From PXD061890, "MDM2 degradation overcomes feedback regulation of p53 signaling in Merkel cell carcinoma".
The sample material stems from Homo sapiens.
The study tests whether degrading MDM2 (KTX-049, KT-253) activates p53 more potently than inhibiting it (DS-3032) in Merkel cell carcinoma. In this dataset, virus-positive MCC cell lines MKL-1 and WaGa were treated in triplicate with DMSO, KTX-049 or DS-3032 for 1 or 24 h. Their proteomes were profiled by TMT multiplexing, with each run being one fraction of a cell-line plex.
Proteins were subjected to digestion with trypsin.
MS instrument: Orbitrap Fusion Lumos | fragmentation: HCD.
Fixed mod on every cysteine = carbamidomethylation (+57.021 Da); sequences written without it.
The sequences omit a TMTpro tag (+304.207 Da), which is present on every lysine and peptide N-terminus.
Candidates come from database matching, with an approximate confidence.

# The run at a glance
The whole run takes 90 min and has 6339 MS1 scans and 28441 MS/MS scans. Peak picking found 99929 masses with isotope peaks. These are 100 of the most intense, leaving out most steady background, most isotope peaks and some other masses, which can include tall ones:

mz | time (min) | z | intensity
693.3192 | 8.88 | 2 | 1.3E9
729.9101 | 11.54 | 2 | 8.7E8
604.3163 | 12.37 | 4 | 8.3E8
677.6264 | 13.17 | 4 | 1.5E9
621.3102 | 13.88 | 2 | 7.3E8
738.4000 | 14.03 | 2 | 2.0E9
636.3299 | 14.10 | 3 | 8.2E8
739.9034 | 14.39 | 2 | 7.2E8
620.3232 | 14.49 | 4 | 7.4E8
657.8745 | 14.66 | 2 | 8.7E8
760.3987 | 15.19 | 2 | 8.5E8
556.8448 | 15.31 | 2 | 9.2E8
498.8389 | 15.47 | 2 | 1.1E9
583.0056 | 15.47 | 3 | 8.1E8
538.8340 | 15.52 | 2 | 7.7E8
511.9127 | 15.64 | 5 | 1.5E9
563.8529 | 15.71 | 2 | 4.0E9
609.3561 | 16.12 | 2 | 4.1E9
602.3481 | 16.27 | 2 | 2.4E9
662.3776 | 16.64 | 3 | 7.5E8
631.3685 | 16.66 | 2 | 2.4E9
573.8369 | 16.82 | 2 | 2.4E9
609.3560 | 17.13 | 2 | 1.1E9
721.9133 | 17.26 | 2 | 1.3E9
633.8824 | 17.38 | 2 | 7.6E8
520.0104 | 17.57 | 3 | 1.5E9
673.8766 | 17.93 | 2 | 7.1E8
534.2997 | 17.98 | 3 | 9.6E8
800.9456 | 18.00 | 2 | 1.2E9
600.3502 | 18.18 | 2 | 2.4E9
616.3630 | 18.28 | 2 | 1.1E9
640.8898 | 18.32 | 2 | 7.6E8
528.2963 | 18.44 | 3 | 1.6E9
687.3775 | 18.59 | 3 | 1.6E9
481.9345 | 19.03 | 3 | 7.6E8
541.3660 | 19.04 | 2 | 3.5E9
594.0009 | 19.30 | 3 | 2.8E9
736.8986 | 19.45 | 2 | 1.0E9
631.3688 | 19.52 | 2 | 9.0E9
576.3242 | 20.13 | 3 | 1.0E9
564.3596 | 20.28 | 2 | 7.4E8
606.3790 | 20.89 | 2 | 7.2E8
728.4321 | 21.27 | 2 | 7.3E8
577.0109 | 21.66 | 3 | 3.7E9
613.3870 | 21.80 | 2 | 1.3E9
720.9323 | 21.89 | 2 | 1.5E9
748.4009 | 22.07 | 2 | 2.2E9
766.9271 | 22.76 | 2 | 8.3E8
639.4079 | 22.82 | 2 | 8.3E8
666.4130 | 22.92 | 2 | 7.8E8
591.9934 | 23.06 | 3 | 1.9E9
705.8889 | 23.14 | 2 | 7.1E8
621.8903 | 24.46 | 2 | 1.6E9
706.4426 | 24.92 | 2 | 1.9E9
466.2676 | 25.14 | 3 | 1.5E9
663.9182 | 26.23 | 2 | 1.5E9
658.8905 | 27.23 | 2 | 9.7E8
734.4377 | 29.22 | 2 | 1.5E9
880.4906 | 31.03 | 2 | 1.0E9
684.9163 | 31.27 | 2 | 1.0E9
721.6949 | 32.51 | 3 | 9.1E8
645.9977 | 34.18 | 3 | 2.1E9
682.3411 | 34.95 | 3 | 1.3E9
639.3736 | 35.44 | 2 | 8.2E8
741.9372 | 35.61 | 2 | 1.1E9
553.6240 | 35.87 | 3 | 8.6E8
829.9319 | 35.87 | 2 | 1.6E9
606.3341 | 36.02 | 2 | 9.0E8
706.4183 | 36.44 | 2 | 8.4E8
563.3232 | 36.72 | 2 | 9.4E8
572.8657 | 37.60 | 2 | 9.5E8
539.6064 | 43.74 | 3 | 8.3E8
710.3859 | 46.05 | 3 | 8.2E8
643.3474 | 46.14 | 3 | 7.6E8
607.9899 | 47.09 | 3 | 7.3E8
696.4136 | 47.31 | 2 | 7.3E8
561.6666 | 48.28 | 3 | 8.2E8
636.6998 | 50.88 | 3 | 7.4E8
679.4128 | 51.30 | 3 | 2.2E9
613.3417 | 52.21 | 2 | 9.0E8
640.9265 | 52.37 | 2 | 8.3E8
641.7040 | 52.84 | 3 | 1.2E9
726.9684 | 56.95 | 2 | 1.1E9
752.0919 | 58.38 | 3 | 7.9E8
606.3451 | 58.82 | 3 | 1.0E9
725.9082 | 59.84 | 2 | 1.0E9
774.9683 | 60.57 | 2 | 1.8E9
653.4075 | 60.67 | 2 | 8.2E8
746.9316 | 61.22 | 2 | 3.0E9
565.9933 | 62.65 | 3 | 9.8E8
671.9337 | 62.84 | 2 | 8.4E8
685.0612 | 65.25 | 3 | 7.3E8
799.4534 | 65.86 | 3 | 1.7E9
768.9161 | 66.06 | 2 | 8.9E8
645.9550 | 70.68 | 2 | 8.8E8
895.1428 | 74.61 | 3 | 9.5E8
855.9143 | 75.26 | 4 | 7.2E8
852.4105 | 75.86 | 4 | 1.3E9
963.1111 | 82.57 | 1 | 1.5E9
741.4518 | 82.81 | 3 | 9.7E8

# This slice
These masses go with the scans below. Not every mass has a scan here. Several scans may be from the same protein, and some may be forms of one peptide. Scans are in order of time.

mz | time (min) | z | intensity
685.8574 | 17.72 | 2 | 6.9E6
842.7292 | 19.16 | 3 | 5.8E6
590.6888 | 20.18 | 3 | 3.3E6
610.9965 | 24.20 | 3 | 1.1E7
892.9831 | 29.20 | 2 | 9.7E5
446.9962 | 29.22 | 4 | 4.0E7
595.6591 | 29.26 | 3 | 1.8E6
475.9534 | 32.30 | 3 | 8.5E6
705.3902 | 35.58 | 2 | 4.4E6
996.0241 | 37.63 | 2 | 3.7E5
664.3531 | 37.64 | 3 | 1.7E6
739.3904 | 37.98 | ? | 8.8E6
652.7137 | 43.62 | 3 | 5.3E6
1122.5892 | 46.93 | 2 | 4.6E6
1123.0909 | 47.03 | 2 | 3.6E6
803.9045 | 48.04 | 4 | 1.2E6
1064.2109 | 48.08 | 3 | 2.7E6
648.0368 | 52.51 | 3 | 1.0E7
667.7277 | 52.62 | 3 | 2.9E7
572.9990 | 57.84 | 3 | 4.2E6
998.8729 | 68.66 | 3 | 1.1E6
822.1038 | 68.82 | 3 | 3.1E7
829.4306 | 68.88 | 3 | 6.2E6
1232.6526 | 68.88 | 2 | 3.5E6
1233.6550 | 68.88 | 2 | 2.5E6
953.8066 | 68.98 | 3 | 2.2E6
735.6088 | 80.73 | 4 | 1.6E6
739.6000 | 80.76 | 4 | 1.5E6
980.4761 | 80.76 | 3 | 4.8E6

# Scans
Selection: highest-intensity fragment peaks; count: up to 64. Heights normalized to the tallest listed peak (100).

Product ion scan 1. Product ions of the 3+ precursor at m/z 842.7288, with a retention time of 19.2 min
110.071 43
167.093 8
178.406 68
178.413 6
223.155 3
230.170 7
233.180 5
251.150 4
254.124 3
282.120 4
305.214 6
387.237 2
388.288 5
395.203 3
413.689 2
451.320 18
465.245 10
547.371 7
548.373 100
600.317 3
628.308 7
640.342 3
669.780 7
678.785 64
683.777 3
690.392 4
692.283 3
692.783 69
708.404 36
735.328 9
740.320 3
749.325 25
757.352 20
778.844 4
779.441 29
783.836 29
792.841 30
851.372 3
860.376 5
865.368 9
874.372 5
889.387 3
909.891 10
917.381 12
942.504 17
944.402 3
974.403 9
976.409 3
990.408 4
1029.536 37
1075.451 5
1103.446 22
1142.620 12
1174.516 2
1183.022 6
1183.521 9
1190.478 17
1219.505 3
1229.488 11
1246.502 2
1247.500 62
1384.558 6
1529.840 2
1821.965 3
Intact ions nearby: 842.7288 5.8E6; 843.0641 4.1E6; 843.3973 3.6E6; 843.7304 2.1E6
Best hit: CYECGESGHLSYACPK
Match confidence: confident
Ions assigned: y1 451.320 | y2 548.373 | y3 708.404 | y4 779.441 | y5 942.504 | y6 1029.536 | y7 1142.620 | y8(2+) 640.342 | b1 465.245 | b2 628.308 | b3 757.352 | b4 917.381 | b5 974.403 | b6 1103.446 | b7 1190.478 | b8 1247.500 | b9 1384.558 | b9(2+) 692.783 | b10(2+) 749.325 | b11(2+) 792.841 | b12(2+) 874.372 | b13(2+) 909.891 | y3-18 690.392 | b8-18 1229.488 | b9-18(2+) 683.777 | b10-18(2+) 740.320 | b11-18(2+) 783.836 | b12-18(2+) 865.368 | a2 600.317 | a4 889.387 | a6 1075.451 | a8 1219.505 | internal HL-28 223.155 | internal HL 251.150 | internal SGH 282.120 | internal SGHL 395.203 | H immonium 110.071 | intact tag 305.214

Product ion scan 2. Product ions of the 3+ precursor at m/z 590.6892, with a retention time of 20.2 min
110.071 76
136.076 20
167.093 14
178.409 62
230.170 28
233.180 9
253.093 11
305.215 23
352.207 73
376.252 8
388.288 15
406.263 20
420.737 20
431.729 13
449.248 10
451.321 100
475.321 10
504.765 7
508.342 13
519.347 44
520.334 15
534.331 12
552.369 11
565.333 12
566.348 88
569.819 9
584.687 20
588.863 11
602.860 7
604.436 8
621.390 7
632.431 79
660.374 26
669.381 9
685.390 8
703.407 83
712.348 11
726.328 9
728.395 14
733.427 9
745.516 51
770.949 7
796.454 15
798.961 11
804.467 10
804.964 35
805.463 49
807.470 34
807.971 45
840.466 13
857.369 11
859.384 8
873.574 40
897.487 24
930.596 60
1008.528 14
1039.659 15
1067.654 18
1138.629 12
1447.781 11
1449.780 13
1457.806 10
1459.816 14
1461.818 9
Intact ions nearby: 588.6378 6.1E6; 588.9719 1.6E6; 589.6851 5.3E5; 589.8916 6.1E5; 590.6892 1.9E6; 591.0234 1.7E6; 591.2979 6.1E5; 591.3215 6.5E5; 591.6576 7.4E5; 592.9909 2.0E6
Best hit: TLLLQGHHDK
Match confidence: confident
Ions assigned: y1 451.321 | y2 566.348 | y3 703.407 | y3(2+) 352.207 | y4 840.466 | y4(2+) 420.737 | y5 897.487 | y5(2+) 449.248 | y7 1138.629 | y7(2+) 569.819 | b1 406.263 | b2 519.347 | b3 632.431 | b4 745.516 | b5 873.574 | b6 930.596 | b7 1067.654 | b7(2+) 534.331 | b8(2+) 602.860 | b9(2+) 660.374 | y3-18 685.390 | y6-17 1008.528 | y6-17(2+) 504.765 | a3 604.436 | a7 1039.659 | p-18(3+) 584.687 | internal HD 253.093 | H immonium 110.071 | intact tag 305.215

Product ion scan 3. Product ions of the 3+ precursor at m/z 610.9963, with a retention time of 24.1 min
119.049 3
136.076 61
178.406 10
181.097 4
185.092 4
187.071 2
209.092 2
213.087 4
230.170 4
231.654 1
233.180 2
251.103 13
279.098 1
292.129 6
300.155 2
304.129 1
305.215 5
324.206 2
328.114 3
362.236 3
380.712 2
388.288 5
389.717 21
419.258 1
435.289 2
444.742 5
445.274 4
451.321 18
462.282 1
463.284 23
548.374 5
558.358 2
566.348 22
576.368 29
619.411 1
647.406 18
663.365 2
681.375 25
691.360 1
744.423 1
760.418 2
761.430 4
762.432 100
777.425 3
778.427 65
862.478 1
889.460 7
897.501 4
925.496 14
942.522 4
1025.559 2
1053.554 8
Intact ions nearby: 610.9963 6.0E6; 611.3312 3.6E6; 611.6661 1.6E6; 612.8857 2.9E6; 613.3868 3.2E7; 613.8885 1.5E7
Best hit: GTIADYQPDDK
Match confidence: confident
Ions assigned: y1 451.321 | y2 566.348 | y3 681.375 | y4 778.427 | y4(2+) 389.717 | b1 362.236 | b2 463.284 | b3 576.368 | b4 647.406 | b5 762.432 | b6 925.496 | b7 1053.554 | y3-18 663.365 | y4-18 760.418 | y4-18(2+) 380.712 | y5-17 889.460 | y5-18(2+) 444.742 | b2-18 445.274 | b3-18 558.358 | b5-18 744.423 | a2 435.289 | a3 548.374 | a4 619.411 | a6 897.501 | a7 1025.559 | internal PD-28 185.092 | internal AD 187.071 | internal PD 213.087 | internal DY-28 251.103 | internal DY 279.098 | internal YQ 292.129 | internal IAD 300.155 | internal PDD 328.114 | Y immonium 136.076 | intact tag 305.215

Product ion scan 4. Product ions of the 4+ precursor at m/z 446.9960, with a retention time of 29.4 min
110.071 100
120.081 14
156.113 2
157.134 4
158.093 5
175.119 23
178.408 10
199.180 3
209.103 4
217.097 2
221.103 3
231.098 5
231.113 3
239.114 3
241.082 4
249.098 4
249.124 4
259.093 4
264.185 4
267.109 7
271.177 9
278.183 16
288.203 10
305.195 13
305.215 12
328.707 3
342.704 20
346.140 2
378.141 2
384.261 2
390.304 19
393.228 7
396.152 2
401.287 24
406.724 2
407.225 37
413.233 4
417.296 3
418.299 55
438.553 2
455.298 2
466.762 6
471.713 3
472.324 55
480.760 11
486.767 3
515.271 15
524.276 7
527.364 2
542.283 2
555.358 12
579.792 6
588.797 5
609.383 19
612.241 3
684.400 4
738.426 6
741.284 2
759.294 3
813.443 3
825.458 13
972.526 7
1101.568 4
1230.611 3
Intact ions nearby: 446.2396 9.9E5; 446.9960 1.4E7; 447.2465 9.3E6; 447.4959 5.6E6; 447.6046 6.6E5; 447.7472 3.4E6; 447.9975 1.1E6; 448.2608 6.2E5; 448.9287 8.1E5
Best hit: IHEEFSEHALLR
Match confidence: confident
Ions assigned: y1 175.119 | y2 288.203 | y3 401.287 | y4 472.324 | y5 609.383 | y5(2+) 305.195 | y6 738.426 | y7 825.458 | y7(2+) 413.233 | y8 972.526 | y8(2+) 486.767 | y9 1101.568 | y10 1230.611 | b1 418.299 | b2 555.358 | b2(2+) 278.183 | b3 684.400 | b3(2+) 342.704 | b4 813.443 | b4(2+) 407.225 | b5(2+) 480.760 | b6(2+) 524.276 | b7(2+) 588.797 | b8(3+) 438.553 | y1-17 158.093 | y2-17 271.177 | y3-17 384.261 | y4-17 455.298 | y9-18(2+) 542.283 | b6-18(2+) 515.271 | b7-18(2+) 579.792 | a1 390.304 | a2 527.364 | internal HA 209.103 | internal EE-28 231.098 | internal HE-28 239.114 | internal EE-18 241.082 | internal HE-18 249.098 | internal EE 259.093 | internal HE 267.109 | internal HEE-18 378.141 | internal HEE 396.152 | H immonium 110.071 | F immonium 120.081 | intact tag 305.215

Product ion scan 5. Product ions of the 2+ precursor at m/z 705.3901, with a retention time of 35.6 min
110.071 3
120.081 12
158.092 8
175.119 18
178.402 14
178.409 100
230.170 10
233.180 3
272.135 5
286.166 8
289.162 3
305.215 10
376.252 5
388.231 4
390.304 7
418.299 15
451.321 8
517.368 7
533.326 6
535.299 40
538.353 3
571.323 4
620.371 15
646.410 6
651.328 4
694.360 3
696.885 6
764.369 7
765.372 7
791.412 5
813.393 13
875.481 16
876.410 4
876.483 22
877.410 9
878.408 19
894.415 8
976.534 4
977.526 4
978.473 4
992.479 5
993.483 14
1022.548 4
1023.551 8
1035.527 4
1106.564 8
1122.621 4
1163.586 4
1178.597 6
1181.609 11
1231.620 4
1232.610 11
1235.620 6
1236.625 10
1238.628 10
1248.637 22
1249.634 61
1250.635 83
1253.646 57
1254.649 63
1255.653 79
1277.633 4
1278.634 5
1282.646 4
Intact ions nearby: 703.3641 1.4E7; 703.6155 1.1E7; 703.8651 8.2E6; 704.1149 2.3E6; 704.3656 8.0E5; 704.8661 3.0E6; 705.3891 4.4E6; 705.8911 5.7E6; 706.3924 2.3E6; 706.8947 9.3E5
Best hit: LVENDFVGGR
Match confidence: confident
Ions assigned: y1 175.119 | y3 289.162 | y4 388.231 | y5 535.299 | y7 764.369 | y9 992.479 | b1 418.299 | b2 517.368 | b3 646.410 | b5 875.481 | b6 1022.548 | y1-17 158.092 | y3-17 272.135 | a1 390.304 | F immonium 120.081 | intact tag 305.215

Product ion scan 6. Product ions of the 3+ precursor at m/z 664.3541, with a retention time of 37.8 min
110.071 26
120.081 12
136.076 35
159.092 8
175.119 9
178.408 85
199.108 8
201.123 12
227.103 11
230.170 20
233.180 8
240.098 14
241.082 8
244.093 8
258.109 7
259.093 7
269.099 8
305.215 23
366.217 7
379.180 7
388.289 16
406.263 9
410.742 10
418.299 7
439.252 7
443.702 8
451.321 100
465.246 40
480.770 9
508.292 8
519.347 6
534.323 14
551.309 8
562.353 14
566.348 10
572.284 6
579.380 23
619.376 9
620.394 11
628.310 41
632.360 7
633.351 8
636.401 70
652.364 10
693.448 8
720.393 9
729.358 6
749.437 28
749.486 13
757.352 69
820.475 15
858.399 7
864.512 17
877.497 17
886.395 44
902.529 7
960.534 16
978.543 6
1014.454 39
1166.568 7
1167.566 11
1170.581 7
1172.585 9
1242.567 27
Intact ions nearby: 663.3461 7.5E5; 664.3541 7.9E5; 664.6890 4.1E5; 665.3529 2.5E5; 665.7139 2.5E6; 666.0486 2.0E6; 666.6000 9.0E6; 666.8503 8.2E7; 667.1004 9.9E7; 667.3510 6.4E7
Best hit: CYEEQLDLGQK
Match confidence: confident
Ions assigned: y1 451.321 | y2 579.380 | y3 636.401 | y4 749.486 | y5 864.512 | b1 465.246 | b2 628.310 | b3 757.352 | b4 886.395 | b5 1014.454 | b7 1242.567 | y2-17 562.353 | y3-17 619.376 | a3 729.358 | a4 858.399 | internal EQ-18 240.098 | internal EE-18 241.082 | internal EQ 258.109 | internal EE 259.093 | Y immonium 136.076 | intact tag 305.215

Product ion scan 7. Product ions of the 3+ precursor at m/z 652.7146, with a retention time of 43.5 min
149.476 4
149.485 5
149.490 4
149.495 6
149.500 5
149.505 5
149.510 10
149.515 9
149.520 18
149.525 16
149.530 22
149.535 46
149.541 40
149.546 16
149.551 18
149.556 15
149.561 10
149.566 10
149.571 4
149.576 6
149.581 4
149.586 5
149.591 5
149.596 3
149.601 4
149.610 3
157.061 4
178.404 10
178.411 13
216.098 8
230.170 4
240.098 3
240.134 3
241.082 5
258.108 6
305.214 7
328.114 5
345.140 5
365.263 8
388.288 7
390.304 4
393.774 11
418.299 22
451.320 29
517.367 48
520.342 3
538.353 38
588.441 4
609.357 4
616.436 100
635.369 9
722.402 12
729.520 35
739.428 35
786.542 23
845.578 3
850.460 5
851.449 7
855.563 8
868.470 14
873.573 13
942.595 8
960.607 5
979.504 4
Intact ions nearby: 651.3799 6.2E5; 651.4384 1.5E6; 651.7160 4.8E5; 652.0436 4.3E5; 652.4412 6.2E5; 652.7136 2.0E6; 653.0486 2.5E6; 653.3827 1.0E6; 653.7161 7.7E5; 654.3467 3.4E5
Best hit: LVVLGSSQESNSK
Match confidence: confident
Ions assigned: y1 451.320 | y2 538.353 | y4 739.428 | y5 868.470 | b1 418.299 | b2 517.367 | b3 616.436 | b4 729.520 | b5 786.542 | b6 873.573 | b7 960.607 | y2-18 520.342 | y3-17 635.369 | y4-17 722.402 | y5-18 850.460 | y5-17 851.449 | y6-17 979.504 | b6-18 855.563 | b7-18 942.595 | a1 390.304 | a3 588.441 | a6 845.578 | internal SQ 216.098 | internal QE-18 240.098 | internal QE 258.108 | internal SQE 345.140 | intact tag 305.214

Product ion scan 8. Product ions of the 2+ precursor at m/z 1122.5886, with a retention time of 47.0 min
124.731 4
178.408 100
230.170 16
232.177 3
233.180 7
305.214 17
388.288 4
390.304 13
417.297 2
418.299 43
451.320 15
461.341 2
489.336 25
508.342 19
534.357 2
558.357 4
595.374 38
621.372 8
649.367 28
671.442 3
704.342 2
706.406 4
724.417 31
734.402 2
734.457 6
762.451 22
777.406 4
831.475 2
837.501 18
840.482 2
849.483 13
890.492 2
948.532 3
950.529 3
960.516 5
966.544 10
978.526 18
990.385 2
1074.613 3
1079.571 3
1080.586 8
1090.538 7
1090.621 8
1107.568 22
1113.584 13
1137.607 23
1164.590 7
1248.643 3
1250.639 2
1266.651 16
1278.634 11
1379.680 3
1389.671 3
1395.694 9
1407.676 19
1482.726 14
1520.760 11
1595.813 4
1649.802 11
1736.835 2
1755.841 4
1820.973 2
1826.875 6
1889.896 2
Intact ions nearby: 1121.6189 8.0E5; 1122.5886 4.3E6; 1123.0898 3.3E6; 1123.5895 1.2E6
Best hit: LACLSEEGNEIESGK
Match confidence: confident
Ions assigned: y1 451.320 | y2 508.342 | y3 595.374 | y4 724.417 | y5 837.501 | y6 966.544 | y7 1080.586 | y8 1137.607 | y9 1266.651 | y10 1395.694 | y11 1482.726 | y12 1595.813 | y13 1755.841 | y14 1826.875 | b1 418.299 | b2 489.336 | b3 649.367 | b4 762.451 | b5 849.483 | b6 978.526 | b7 1107.568 | b8 1164.590 | b9 1278.634 | b10 1407.676 | b11 1520.760 | b12 1649.802 | b13 1736.835 | y4-18 706.406 | y6-18 948.532 | y9-18 1248.643 | b5-18 831.475 | b6-18 960.516 | b10-18 1389.671 | a1 390.304 | a2 461.341 | a3 621.372 | a4 734.457 | a6 950.529 | a7 1079.571 | a9 1250.639 | a10 1379.680 | p-18(2+) 1113.584 | intact tag 305.214

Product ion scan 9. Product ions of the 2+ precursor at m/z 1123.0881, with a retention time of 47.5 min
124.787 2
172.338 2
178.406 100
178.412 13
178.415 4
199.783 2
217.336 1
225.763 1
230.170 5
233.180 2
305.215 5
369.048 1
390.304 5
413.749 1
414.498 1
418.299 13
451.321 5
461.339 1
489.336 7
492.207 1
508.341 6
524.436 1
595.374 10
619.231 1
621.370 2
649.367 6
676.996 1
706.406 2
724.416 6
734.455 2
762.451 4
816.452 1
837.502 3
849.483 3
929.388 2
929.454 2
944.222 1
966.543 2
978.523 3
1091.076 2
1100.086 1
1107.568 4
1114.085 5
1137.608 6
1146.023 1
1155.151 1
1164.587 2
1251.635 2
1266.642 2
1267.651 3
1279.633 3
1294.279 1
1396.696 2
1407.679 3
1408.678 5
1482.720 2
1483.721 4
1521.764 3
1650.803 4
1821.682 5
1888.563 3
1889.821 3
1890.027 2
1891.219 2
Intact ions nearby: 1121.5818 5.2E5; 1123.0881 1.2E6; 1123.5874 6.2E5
Best hit: LACLSEEGNEIESGK isolated at M+1
Match confidence: confident
Ions assigned: y1 451.321 | y2 508.341 | y3 595.374 | y4 724.416 | y5 837.502 | y6 966.543 | y8 1137.608 | y9 1266.642 | y11 1482.720 | b1 418.299 | b2 489.336 | b3 649.367 | b4 762.451 | b5 849.483 | b6 978.523 | b7 1107.568 | b8 1164.587 | b10 1407.679 | y4-18 706.406 | a1 390.304 | a2 461.339 | a3 621.370 | a4 734.455 | intact tag 305.215 | y9 iso1 1267.651 | b10 iso1 1408.678 | y11 iso1 1483.721

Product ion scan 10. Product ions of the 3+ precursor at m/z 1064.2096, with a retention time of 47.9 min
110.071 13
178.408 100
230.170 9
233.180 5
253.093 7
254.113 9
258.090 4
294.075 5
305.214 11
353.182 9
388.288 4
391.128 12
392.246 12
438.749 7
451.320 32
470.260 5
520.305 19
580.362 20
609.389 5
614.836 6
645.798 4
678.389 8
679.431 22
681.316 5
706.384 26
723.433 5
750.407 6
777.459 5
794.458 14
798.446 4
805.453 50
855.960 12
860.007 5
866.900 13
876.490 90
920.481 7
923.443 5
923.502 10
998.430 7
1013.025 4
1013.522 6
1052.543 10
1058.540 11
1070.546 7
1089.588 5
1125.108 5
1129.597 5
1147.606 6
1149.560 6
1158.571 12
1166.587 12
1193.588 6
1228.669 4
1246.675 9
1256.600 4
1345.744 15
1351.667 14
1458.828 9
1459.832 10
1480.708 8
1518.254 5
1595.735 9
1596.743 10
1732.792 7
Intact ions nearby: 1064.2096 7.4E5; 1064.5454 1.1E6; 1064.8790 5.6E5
Best hit: SQWVAPSSVVLHDEGQNEEDVEK
Match confidence: confident
Ions assigned: y1 451.320 | y2 580.362 | y3 679.431 | y4 794.458 | y5 923.502 | y6 1052.543 | y7 1166.587 | y9 1351.667 | y10 1480.708 | y11 1595.735 | y12 1732.792 | y12(2+) 866.900 | y13(2+) 923.443 | y19(2+) 1193.588 | b1 392.246 | b2 520.305 | b3 706.384 | b4 805.453 | b5 876.490 | b8 1147.606 | b9 1246.675 | b10 1345.744 | b11 1458.828 | b12(2+) 798.446 | b13(2+) 855.960 | b14(2+) 920.481 | b16(2+) 1013.025 | b20(2+) 1256.600 | y7-17 1149.560 | b8-18 1129.597 | b9-18 1228.669 | a3 678.389 | a4 777.459 | p-17(3+) 1058.540 | internal HD 253.093 | internal PSSVV 470.260 | H immonium 110.071 | intact tag 305.214 | b16(2+) iso1 1013.522 | b11 iso1 1459.832 | y11 iso1 1596.743

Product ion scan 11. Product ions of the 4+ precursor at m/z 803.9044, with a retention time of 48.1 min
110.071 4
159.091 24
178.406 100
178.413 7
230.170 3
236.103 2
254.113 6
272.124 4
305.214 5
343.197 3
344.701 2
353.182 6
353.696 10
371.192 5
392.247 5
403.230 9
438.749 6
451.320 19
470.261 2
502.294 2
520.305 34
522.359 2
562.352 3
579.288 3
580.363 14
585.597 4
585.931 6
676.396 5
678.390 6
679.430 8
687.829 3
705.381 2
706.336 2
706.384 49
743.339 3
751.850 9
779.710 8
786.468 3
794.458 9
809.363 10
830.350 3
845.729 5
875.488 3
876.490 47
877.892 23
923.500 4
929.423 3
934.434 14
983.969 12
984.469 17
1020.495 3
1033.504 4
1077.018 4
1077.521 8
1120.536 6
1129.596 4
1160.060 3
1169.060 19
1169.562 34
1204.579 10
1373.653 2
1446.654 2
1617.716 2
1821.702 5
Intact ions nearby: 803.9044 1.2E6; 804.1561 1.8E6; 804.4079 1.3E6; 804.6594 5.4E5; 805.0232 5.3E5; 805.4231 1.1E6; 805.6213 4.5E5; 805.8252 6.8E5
Compared with scan 10, the neutral mass is about 21.98 Da heavier. The peaks in common include scan 10's b2, b3, b5, y1, y2, y3, y4 and y5. Shifted by that mass, divided by the ion's charge: that scan's y9 to 1373.653, y11 to 1617.716, y12(2+) to 877.892, y13(2+) to 934.434, y19(2+) to 1204.579.
Best hit: SQWVAPSSVVLHDEGQNEEDVEK, carrying a sodium ion in place of a proton (+21.982 Da) at an undetermined site
Match confidence: probable
Ions assigned: y1 451.320 | y2 580.363 | y3 679.430 | y4 794.458 | y5 923.500 | y9 1373.653 | y10(2+) 751.850 | y11 1617.716 | y11(2+) 809.363 | y12(2+) 877.892 | y12(3+) 585.597 | y13(2+) 934.434 | y14(2+) 983.969 | y15(2+) 1033.504 | y16(2+) 1077.018 | y17(2+) 1120.536 | y18(2+) 1169.060 | y18(3+) 779.710 | y19(2+) 1204.579 | b1 392.247 | b2 520.305 | b3 706.384 | b5 876.490 | y2-18 562.352 | y10-17(2+) 743.339 | y18-18(2+) 1160.060 | b2-18 502.294 | b8-18 1129.596 | a3 678.390 | internal PSS-18 254.113 | internal PSS 272.124 | internal PSSV 371.192 | internal PSSVV 470.261 | H immonium 110.071 | W immonium 159.091 | intact tag 305.214 | y12(3+) iso1 585.931 | y14(2+) iso1 984.469 | y16(2+) iso1 1077.521 | y18(2+) iso1 1169.562

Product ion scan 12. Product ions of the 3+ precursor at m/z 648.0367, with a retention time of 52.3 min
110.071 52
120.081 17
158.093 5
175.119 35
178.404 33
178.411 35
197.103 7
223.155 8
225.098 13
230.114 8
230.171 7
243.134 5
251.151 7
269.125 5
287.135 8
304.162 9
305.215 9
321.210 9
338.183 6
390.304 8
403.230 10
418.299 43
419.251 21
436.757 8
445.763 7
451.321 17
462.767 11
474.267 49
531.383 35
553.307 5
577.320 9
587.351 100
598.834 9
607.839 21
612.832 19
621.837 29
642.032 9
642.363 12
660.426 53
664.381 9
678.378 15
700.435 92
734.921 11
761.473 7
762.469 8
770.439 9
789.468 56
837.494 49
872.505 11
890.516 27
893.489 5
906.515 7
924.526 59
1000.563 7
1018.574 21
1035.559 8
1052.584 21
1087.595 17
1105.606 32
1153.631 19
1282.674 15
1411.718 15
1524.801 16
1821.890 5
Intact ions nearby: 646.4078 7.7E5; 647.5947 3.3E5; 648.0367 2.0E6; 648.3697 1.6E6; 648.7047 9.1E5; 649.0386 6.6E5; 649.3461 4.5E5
Best hit: ILEETQSHLIAVER
Match confidence: confident
Ions assigned: y1 175.119 | y2 304.162 | y3 403.230 | y4 474.267 | y5 587.351 | y6 700.435 | y7 837.494 | y7(2+) 419.251 | y8 924.526 | y8(2+) 462.767 | y9 1052.584 | y10 1153.631 | y10(2+) 577.320 | y11 1282.674 | y12 1411.718 | y13 1524.801 | b1 418.299 | b2 531.383 | b3 660.426 | b4 789.468 | b5 890.516 | b6 1018.574 | b7 1105.606 | b8(2+) 621.837 | b9(2+) 678.378 | b10(2+) 734.921 | b11(2+) 770.439 | y1-17 158.093 | y2-17 287.135 | y8-18 906.515 | y9-17 1035.559 | b5-18 872.505 | b6-18 1000.563 | b7-18 1087.595 | b8-18(2+) 612.832 | a1 390.304 | a4 761.473 | p-18(3+) 642.032 | p-17(3+) 642.363 | internal SH-28 197.103 | internal HL-28 223.155 | internal SH 225.098 | internal TQ 230.114 | internal LE 243.134 | internal HL 251.151 | internal SHL 338.183 | H immonium 110.071 | intact tag 305.215

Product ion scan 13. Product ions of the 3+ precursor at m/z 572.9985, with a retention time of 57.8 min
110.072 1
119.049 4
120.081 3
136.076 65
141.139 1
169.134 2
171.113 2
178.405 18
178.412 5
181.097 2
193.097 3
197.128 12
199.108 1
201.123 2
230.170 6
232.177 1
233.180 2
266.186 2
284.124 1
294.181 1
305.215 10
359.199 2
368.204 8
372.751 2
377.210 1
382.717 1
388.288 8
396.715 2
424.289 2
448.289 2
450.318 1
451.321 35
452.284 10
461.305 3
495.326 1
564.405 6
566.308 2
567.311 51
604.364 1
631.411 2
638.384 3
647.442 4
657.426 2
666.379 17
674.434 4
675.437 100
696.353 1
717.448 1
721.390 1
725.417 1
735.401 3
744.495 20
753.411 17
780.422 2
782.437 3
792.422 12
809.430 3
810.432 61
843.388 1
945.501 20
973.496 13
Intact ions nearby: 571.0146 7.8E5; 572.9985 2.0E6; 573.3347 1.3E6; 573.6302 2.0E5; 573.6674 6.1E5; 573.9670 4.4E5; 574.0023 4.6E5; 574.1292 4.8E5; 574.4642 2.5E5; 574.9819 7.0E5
Best hit: FDVSGYPT(-h2o)IK
Match confidence: possible
Other contenders: FDVSGYPT(-h2o)LK, possible
Ions assigned (first sequence): y1 451.321 | y2 564.405 | y3 647.442 | y4 744.495 | y4(2+) 372.751 | b1 452.284 | b2 567.311 | b3 666.379 | b4 753.411 | b5 810.432 | b6 973.496 | b4-18 735.401 | b5-18 792.422 | a1 424.289 | a3 638.384 | a4 725.417 | a5 782.437 | a6 945.501 | internal T(-h2o)I-28 169.134 | internal PT(-h2o) 181.097 | internal T(-h2o)I 197.128 | internal PT(-h2o)I 294.181 | F immonium 120.081 | Y immonium 136.076 | intact tag 305.215

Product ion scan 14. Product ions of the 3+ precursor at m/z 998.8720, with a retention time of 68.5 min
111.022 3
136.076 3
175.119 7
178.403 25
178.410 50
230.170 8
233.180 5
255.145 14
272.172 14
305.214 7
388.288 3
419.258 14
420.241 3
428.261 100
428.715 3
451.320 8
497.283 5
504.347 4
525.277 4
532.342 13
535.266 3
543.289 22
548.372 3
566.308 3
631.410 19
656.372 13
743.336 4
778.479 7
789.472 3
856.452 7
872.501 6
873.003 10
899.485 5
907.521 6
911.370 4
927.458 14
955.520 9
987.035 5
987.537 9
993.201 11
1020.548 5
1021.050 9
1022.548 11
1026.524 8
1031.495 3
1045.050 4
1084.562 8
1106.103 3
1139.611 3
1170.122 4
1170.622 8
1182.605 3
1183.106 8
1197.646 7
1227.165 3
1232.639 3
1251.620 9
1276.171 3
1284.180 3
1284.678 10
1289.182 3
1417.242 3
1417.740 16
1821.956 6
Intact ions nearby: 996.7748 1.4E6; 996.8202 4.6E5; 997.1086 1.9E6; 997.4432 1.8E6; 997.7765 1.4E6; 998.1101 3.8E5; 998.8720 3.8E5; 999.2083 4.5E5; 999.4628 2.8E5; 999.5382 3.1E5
Best hit: NLVFEDNDNKLEVAELN(deam)GVPR
Match confidence: confident
Ions assigned: y1 175.119 | y2 272.172 | y4 428.261 | y5 543.289 | y6 656.372 | y8 856.452 | y9 955.520 | y10 1084.562 | y11 1197.646 | y13(2+) 872.501 | y15(2+) 987.035 | y18(2+) 1182.605 | b1 419.258 | b2 532.342 | b3 631.410 | b4 778.479 | b5 907.521 | b6 1022.548 | b8 1251.620 | b10(2+) 899.485 | b12(2+) 1020.548 | b15(2+) 1170.122 | b17(2+) 1284.180 | y2-17 255.145 | a2 504.347 | p-17(3+) 993.201 | intact tag 305.214 | y13(2+) iso1 873.003 | y15(2+) iso1 987.537 | b12(2+) iso1 1021.050 | b15(2+) iso1 1170.622

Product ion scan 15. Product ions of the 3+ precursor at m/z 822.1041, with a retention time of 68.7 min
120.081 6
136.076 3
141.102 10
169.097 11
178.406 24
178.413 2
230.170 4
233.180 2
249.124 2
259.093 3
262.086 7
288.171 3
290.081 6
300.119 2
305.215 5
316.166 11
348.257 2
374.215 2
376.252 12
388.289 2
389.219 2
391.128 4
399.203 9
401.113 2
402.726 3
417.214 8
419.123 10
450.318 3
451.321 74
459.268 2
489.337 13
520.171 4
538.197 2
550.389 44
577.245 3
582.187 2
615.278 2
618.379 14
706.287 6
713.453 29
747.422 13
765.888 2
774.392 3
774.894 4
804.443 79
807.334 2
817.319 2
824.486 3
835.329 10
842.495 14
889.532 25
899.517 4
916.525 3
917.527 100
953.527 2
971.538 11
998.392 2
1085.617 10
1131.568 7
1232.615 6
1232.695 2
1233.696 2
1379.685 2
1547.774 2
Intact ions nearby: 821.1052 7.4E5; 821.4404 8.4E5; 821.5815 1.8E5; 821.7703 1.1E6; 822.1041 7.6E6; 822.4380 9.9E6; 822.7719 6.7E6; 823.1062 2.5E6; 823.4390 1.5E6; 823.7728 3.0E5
Best hit: AIEEGIPAFTCEEYVK
Match confidence: confident
Ions assigned: y1 451.321 | y2 550.389 | y3 713.453 | y4 842.495 | y5 971.538 | y6 1131.568 | y7 1232.615 | y8 1379.685 | y10 1547.774 | y10(2+) 774.392 | b1 376.252 | b2 489.337 | b3 618.379 | b4 747.422 | b5 804.443 | b6 917.527 | b8 1085.617 | b9 1232.695 | y4-18 824.486 | y5-18 953.527 | b6-18 899.517 | a1 348.257 | a6 889.532 | internal PA-28 141.102 | internal PA 169.097 | internal FT 249.124 | internal EE 259.093 | internal TC 262.086 | internal CE 290.081 | internal PAF 316.166 | internal TCE 391.128 | internal CEE-18 401.113 | internal PAFT 417.214 | internal CEE 419.123 | internal TCEE 520.171 | internal FTCE 538.197 | internal PAFTC 577.245 | internal CEEY 582.187 | internal PAFTCE 706.287 | F immonium 120.081 | Y immonium 136.076 | intact tag 305.215 | y10(2+) iso1 774.894 | b9 iso1 1233.696

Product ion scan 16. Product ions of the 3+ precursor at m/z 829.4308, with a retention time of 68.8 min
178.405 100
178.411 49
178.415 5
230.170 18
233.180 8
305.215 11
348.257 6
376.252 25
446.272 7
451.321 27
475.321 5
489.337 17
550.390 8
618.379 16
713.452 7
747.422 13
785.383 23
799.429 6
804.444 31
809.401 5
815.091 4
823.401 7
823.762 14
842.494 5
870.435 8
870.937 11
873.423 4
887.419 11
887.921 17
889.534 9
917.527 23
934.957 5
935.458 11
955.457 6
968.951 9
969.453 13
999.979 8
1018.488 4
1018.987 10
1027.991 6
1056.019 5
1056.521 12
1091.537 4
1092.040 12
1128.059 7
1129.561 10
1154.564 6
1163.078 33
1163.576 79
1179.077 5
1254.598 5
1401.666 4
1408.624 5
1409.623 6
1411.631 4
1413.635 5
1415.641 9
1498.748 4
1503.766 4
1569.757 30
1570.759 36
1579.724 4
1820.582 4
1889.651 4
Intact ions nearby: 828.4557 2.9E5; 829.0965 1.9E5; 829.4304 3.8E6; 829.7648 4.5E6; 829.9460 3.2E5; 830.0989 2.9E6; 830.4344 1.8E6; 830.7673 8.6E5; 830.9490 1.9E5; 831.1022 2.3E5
Against scan 15, this peptide measures about 21.98 Da heavier. Shared peaks include that scan's b3, b4, b5, b6, y1, y2, y3 and y4. Moved by the same mass, divided by the ion's charge: that scan's y7 to 1254.598, y8 to 1401.666, y10 to 1569.757, y10(2+) to 785.383.
Best hit: AIEEGIPAFTCEEYVK with a sodium ion in place of a proton (+21.982 Da); the site is not settled
Match confidence: probable
Ions assigned: y1 451.321 | y2 550.390 | y3 713.452 | y4 842.494 | y7 1254.598 | y8 1401.666 | y10 1569.757 | y10(2+) 785.383 | y12(2+) 870.435 | y13(2+) 934.957 | y15(2+) 1056.019 | b1 376.252 | b2 489.337 | b3 618.379 | b4 747.422 | b5 804.444 | b6 917.527 | a1 348.257 | a6 889.534 | p-17(3+) 823.762 | intact tag 305.215 | y12(2+) iso1 870.937 | y13(2+) iso1 935.458 | y15(2+) iso1 1056.521 | y10 iso1 1570.759

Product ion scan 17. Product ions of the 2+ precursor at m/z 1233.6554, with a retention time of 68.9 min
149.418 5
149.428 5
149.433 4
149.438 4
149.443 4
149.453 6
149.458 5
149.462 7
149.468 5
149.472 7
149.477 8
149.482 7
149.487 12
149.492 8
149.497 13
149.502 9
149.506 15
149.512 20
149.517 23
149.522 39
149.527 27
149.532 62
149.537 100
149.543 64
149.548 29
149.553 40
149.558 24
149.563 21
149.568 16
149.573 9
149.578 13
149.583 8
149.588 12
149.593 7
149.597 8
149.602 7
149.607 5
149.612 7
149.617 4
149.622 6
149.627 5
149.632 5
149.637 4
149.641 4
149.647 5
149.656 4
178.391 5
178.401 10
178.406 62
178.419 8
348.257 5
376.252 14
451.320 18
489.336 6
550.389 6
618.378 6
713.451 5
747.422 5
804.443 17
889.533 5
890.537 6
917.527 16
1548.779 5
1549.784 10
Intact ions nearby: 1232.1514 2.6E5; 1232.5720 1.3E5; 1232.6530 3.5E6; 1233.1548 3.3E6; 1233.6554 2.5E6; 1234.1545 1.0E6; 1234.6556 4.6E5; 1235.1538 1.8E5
Best hit: AIEEGIPAFTCEEYVK isolated at M+2
Match confidence: probable
Ions assigned: y1 451.320 | y2 550.389 | y3 713.451 | b1 376.252 | b2 489.336 | b3 618.378 | b4 747.422 | b5 804.443 | b6 917.527 | a1 348.257 | a6 889.533 | a6 iso1 890.537

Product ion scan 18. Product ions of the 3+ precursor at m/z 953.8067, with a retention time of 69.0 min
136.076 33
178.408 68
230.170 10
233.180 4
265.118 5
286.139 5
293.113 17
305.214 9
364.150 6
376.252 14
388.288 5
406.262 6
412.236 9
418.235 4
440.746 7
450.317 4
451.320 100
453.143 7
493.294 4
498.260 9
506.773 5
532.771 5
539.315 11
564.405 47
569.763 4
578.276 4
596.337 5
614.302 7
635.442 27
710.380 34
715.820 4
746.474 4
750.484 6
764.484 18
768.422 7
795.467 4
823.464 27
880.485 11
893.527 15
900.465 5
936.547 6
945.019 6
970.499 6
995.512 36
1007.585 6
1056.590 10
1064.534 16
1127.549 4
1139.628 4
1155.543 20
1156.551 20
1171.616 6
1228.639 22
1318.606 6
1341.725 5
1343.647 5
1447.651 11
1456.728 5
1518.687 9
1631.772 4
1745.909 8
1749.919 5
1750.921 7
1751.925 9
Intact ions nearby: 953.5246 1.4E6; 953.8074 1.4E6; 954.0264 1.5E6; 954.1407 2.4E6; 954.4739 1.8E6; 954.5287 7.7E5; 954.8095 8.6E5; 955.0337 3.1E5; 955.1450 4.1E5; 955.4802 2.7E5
Best hit: AYGNLGDCYEALGDYEEAIK
Match confidence: confident
Ions assigned: y1 451.320 | y2 564.405 | y3 635.442 | y4 764.484 | y5 893.527 | y6 1056.590 | y7 1171.616 | y8 1228.639 | y9 1341.725 | b1 376.252 | b2 539.315 | b3 596.337 | b4 710.380 | b5 823.464 | b6 880.485 | b7 995.512 | b8 1155.543 | b9 1318.606 | b10 1447.651 | b11 1518.687 | b12 1631.772 | y4-18 746.474 | a5 795.467 | a8 1127.549 | internal YE-28 265.118 | internal LGD 286.139 | internal YE 293.113 | internal YEA 364.150 | internal CYE 453.143 | Y immonium 136.076 | intact tag 305.214 | b8 iso1 1156.551

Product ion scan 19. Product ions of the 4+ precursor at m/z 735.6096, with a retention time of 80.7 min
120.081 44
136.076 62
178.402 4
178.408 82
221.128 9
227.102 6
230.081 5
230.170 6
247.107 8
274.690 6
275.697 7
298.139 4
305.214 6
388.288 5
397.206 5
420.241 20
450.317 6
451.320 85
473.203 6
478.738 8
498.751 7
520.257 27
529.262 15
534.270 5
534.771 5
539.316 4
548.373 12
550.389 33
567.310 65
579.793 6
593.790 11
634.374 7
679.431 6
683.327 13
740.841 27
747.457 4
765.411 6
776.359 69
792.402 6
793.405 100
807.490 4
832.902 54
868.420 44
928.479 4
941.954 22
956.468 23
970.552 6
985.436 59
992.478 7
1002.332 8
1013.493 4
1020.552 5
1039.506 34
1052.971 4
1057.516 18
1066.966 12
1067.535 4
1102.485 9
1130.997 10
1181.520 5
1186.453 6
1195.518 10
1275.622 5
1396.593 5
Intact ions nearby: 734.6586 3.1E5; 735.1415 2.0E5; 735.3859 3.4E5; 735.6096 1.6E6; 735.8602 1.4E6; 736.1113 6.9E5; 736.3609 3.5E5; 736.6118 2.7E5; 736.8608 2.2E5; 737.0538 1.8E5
Best hit: DFPEYTFAIADEEDYAGEVK + a sodium ion in place of a proton (+21.982 Da) (site open)
Match confidence: probable
Ions assigned: y1 451.320 | y2 550.389 | y2(2+) 275.697 | y3 679.431 | y5 807.490 | y6 970.552 | y10(2+) 740.841 | y11(2+) 776.359 | y12(2+) 832.902 | y13(2+) 868.420 | y14(2+) 941.954 | y15(2+) 992.478 | b1 420.241 | b2 567.310 | b4 793.405 | b5 956.468 | b6 1057.516 | b8 1275.622 | b6-18 1039.506 | a2 539.316 | a4 765.411 | a5 928.479 | internal PE 227.102 | F immonium 120.081 | Y immonium 136.076 | intact tag 305.214

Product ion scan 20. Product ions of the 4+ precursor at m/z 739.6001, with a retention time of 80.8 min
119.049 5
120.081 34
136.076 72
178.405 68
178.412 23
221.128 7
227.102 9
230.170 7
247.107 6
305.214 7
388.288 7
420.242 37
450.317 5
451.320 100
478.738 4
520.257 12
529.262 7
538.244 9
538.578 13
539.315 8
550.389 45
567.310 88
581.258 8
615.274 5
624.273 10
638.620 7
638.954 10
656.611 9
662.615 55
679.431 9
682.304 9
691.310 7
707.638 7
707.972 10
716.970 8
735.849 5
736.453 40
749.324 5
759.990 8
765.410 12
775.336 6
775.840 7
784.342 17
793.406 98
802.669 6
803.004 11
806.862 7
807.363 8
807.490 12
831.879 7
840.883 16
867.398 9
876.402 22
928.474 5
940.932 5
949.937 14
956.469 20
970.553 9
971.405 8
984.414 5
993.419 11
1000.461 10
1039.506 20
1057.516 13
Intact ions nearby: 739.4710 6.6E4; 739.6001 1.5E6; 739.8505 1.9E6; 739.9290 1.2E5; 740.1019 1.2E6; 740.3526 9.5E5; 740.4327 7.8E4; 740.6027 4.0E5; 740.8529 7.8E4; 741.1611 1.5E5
Against scan 19, the neutral mass is about 15.96 Da heavier. Recurring here: scan 19's b4, b5, b6, y1, y2, y3, y5 and y6. Moved by the same mass, divided by the ion's charge: that scan's y11(2+) to 784.342, y12(2+) to 840.883, y13(2+) to 876.402, y14(2+) to 949.937, y15(2+) to 1000.461.
Best hit: DFPEYTFAIADEEDYAGEVK + a calcium ion in place of two protons (+37.947 Da) (site open)
Match confidence: probable
Ions assigned: y1 451.320 | y2 550.389 | y3 679.431 | y4 736.453 | y5 807.490 | y6 970.553 | y9(2+) 691.310 | y11(2+) 784.342 | y12(2+) 840.883 | y13(2+) 876.402 | y14(2+) 949.937 | y15(2+) 1000.461 | b1 420.242 | b2 567.310 | b4 793.406 | b5 956.469 | b6 1057.516 | y9-18(2+) 682.304 | y11-18(2+) 775.336 | y12-18(2+) 831.879 | y13-18(2+) 867.398 | y14-18(2+) 940.932 | b6-18 1039.506 | a2 539.315 | a4 765.410 | a5 928.474 | internal PE 227.102 | F immonium 120.081 | Y immonium 136.076 | intact tag 305.214 | y11-18(2+) iso1 775.840

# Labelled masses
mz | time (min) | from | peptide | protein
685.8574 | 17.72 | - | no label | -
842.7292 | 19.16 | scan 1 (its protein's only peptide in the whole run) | CYECGESGHLSYACPK | ZCRB1 (rests on one peptide)
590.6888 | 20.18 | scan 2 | TLLLQGHHDK | WDFY1
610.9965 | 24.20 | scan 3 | GTIADYQPDDK | PKP2
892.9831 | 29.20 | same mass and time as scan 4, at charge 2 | IHEEFSEHALLR | DIS3
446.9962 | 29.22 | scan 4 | IHEEFSEHALLR | DIS3
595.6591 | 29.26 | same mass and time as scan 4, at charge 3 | IHEEFSEHALLR | DIS3
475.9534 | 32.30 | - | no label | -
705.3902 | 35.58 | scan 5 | LVENDFVGGR | PKP2
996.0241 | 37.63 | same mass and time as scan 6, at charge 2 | CYEEQLDLGQK | TTC28
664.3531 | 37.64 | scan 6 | CYEEQLDLGQK | TTC28
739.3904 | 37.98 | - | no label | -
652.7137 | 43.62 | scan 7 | LVVLGSSQESNSK | TTC28
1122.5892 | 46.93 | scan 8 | LACLSEEGNEIESGK | DIS3
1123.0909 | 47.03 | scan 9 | LACLSEEGNEIESGK isolated at M+1 | DIS3
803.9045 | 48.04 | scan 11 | SQWVAPSSVVLHDEGQNEEDVEK, carrying a sodium ion in place of a proton (+21.982 Da) at an undetermined site | DIS3
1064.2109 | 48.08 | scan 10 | SQWVAPSSVVLHDEGQNEEDVEK | DIS3
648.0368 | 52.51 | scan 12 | ILEETQSHLIAVER | TTC28
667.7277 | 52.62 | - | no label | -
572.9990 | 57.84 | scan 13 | FDVSGYPT(-h2o)IK (I or L uncertain) | PDIA4
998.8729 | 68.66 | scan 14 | NLVFEDNDNKLEVAELN(deam)GVPR | PKP2
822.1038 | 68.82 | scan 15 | AIEEGIPAFTCEEYVK | DIS3
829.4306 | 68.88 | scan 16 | AIEEGIPAFTCEEYVK and a sodium ion in place of a proton (+21.982 Da), position not fixed by the fragments | DIS3
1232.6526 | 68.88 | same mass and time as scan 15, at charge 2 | AIEEGIPAFTCEEYVK | DIS3
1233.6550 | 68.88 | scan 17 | AIEEGIPAFTCEEYVK isolated at M+2 | DIS3
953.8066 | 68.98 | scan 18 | AYGNLGDCYEALGDYEEAIK | TTC28
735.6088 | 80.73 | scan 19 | DFPEYTFAIADEEDYAGEVK and a sodium ion in place of a proton (+21.982 Da), position not fixed by the fragments | PDIA4
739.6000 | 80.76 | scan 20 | DFPEYTFAIADEEDYAGEVK and a calcium ion in place of two protons (+37.947 Da), position not fixed by the fragments | PDIA4
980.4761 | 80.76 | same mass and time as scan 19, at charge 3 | DFPEYTFAIADEEDYAGEVK with a sodium ion in place of a proton (+21.982 Da); the site is not settled | PDIA4

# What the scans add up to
- Scans 3, 5 and 14: 3 peptides of Plakophilin-2 (PKP2, Q99959). These scans cover residues 92-101, 421-441 and 592-602 of its 881 residues.
- Scans 4, 8, 9, 10, 11, 15, 16 and 17: 4 peptides of Exosome complex exonuclease RRP44 (DIS3, Q9Y2L1). These scans cover residues 184-199, 211-225, 300-322 and 678-689 of its 958 residues.
- Scans 6, 7, 12 and 18: 4 peptides of Tetratricopeptide repeat protein 28 (TTC28, Q96AY4). These scans cover residues 816-826, 879-898, 1620-1632 and 2166-2179 of its 2481 residues.
- Scans 13, 19 and 20: 2 peptides of Protein disulfide-isomerase A4 (PDIA4, P13667). These scans cover residues 132-141 and 444-463 of its 645 residues.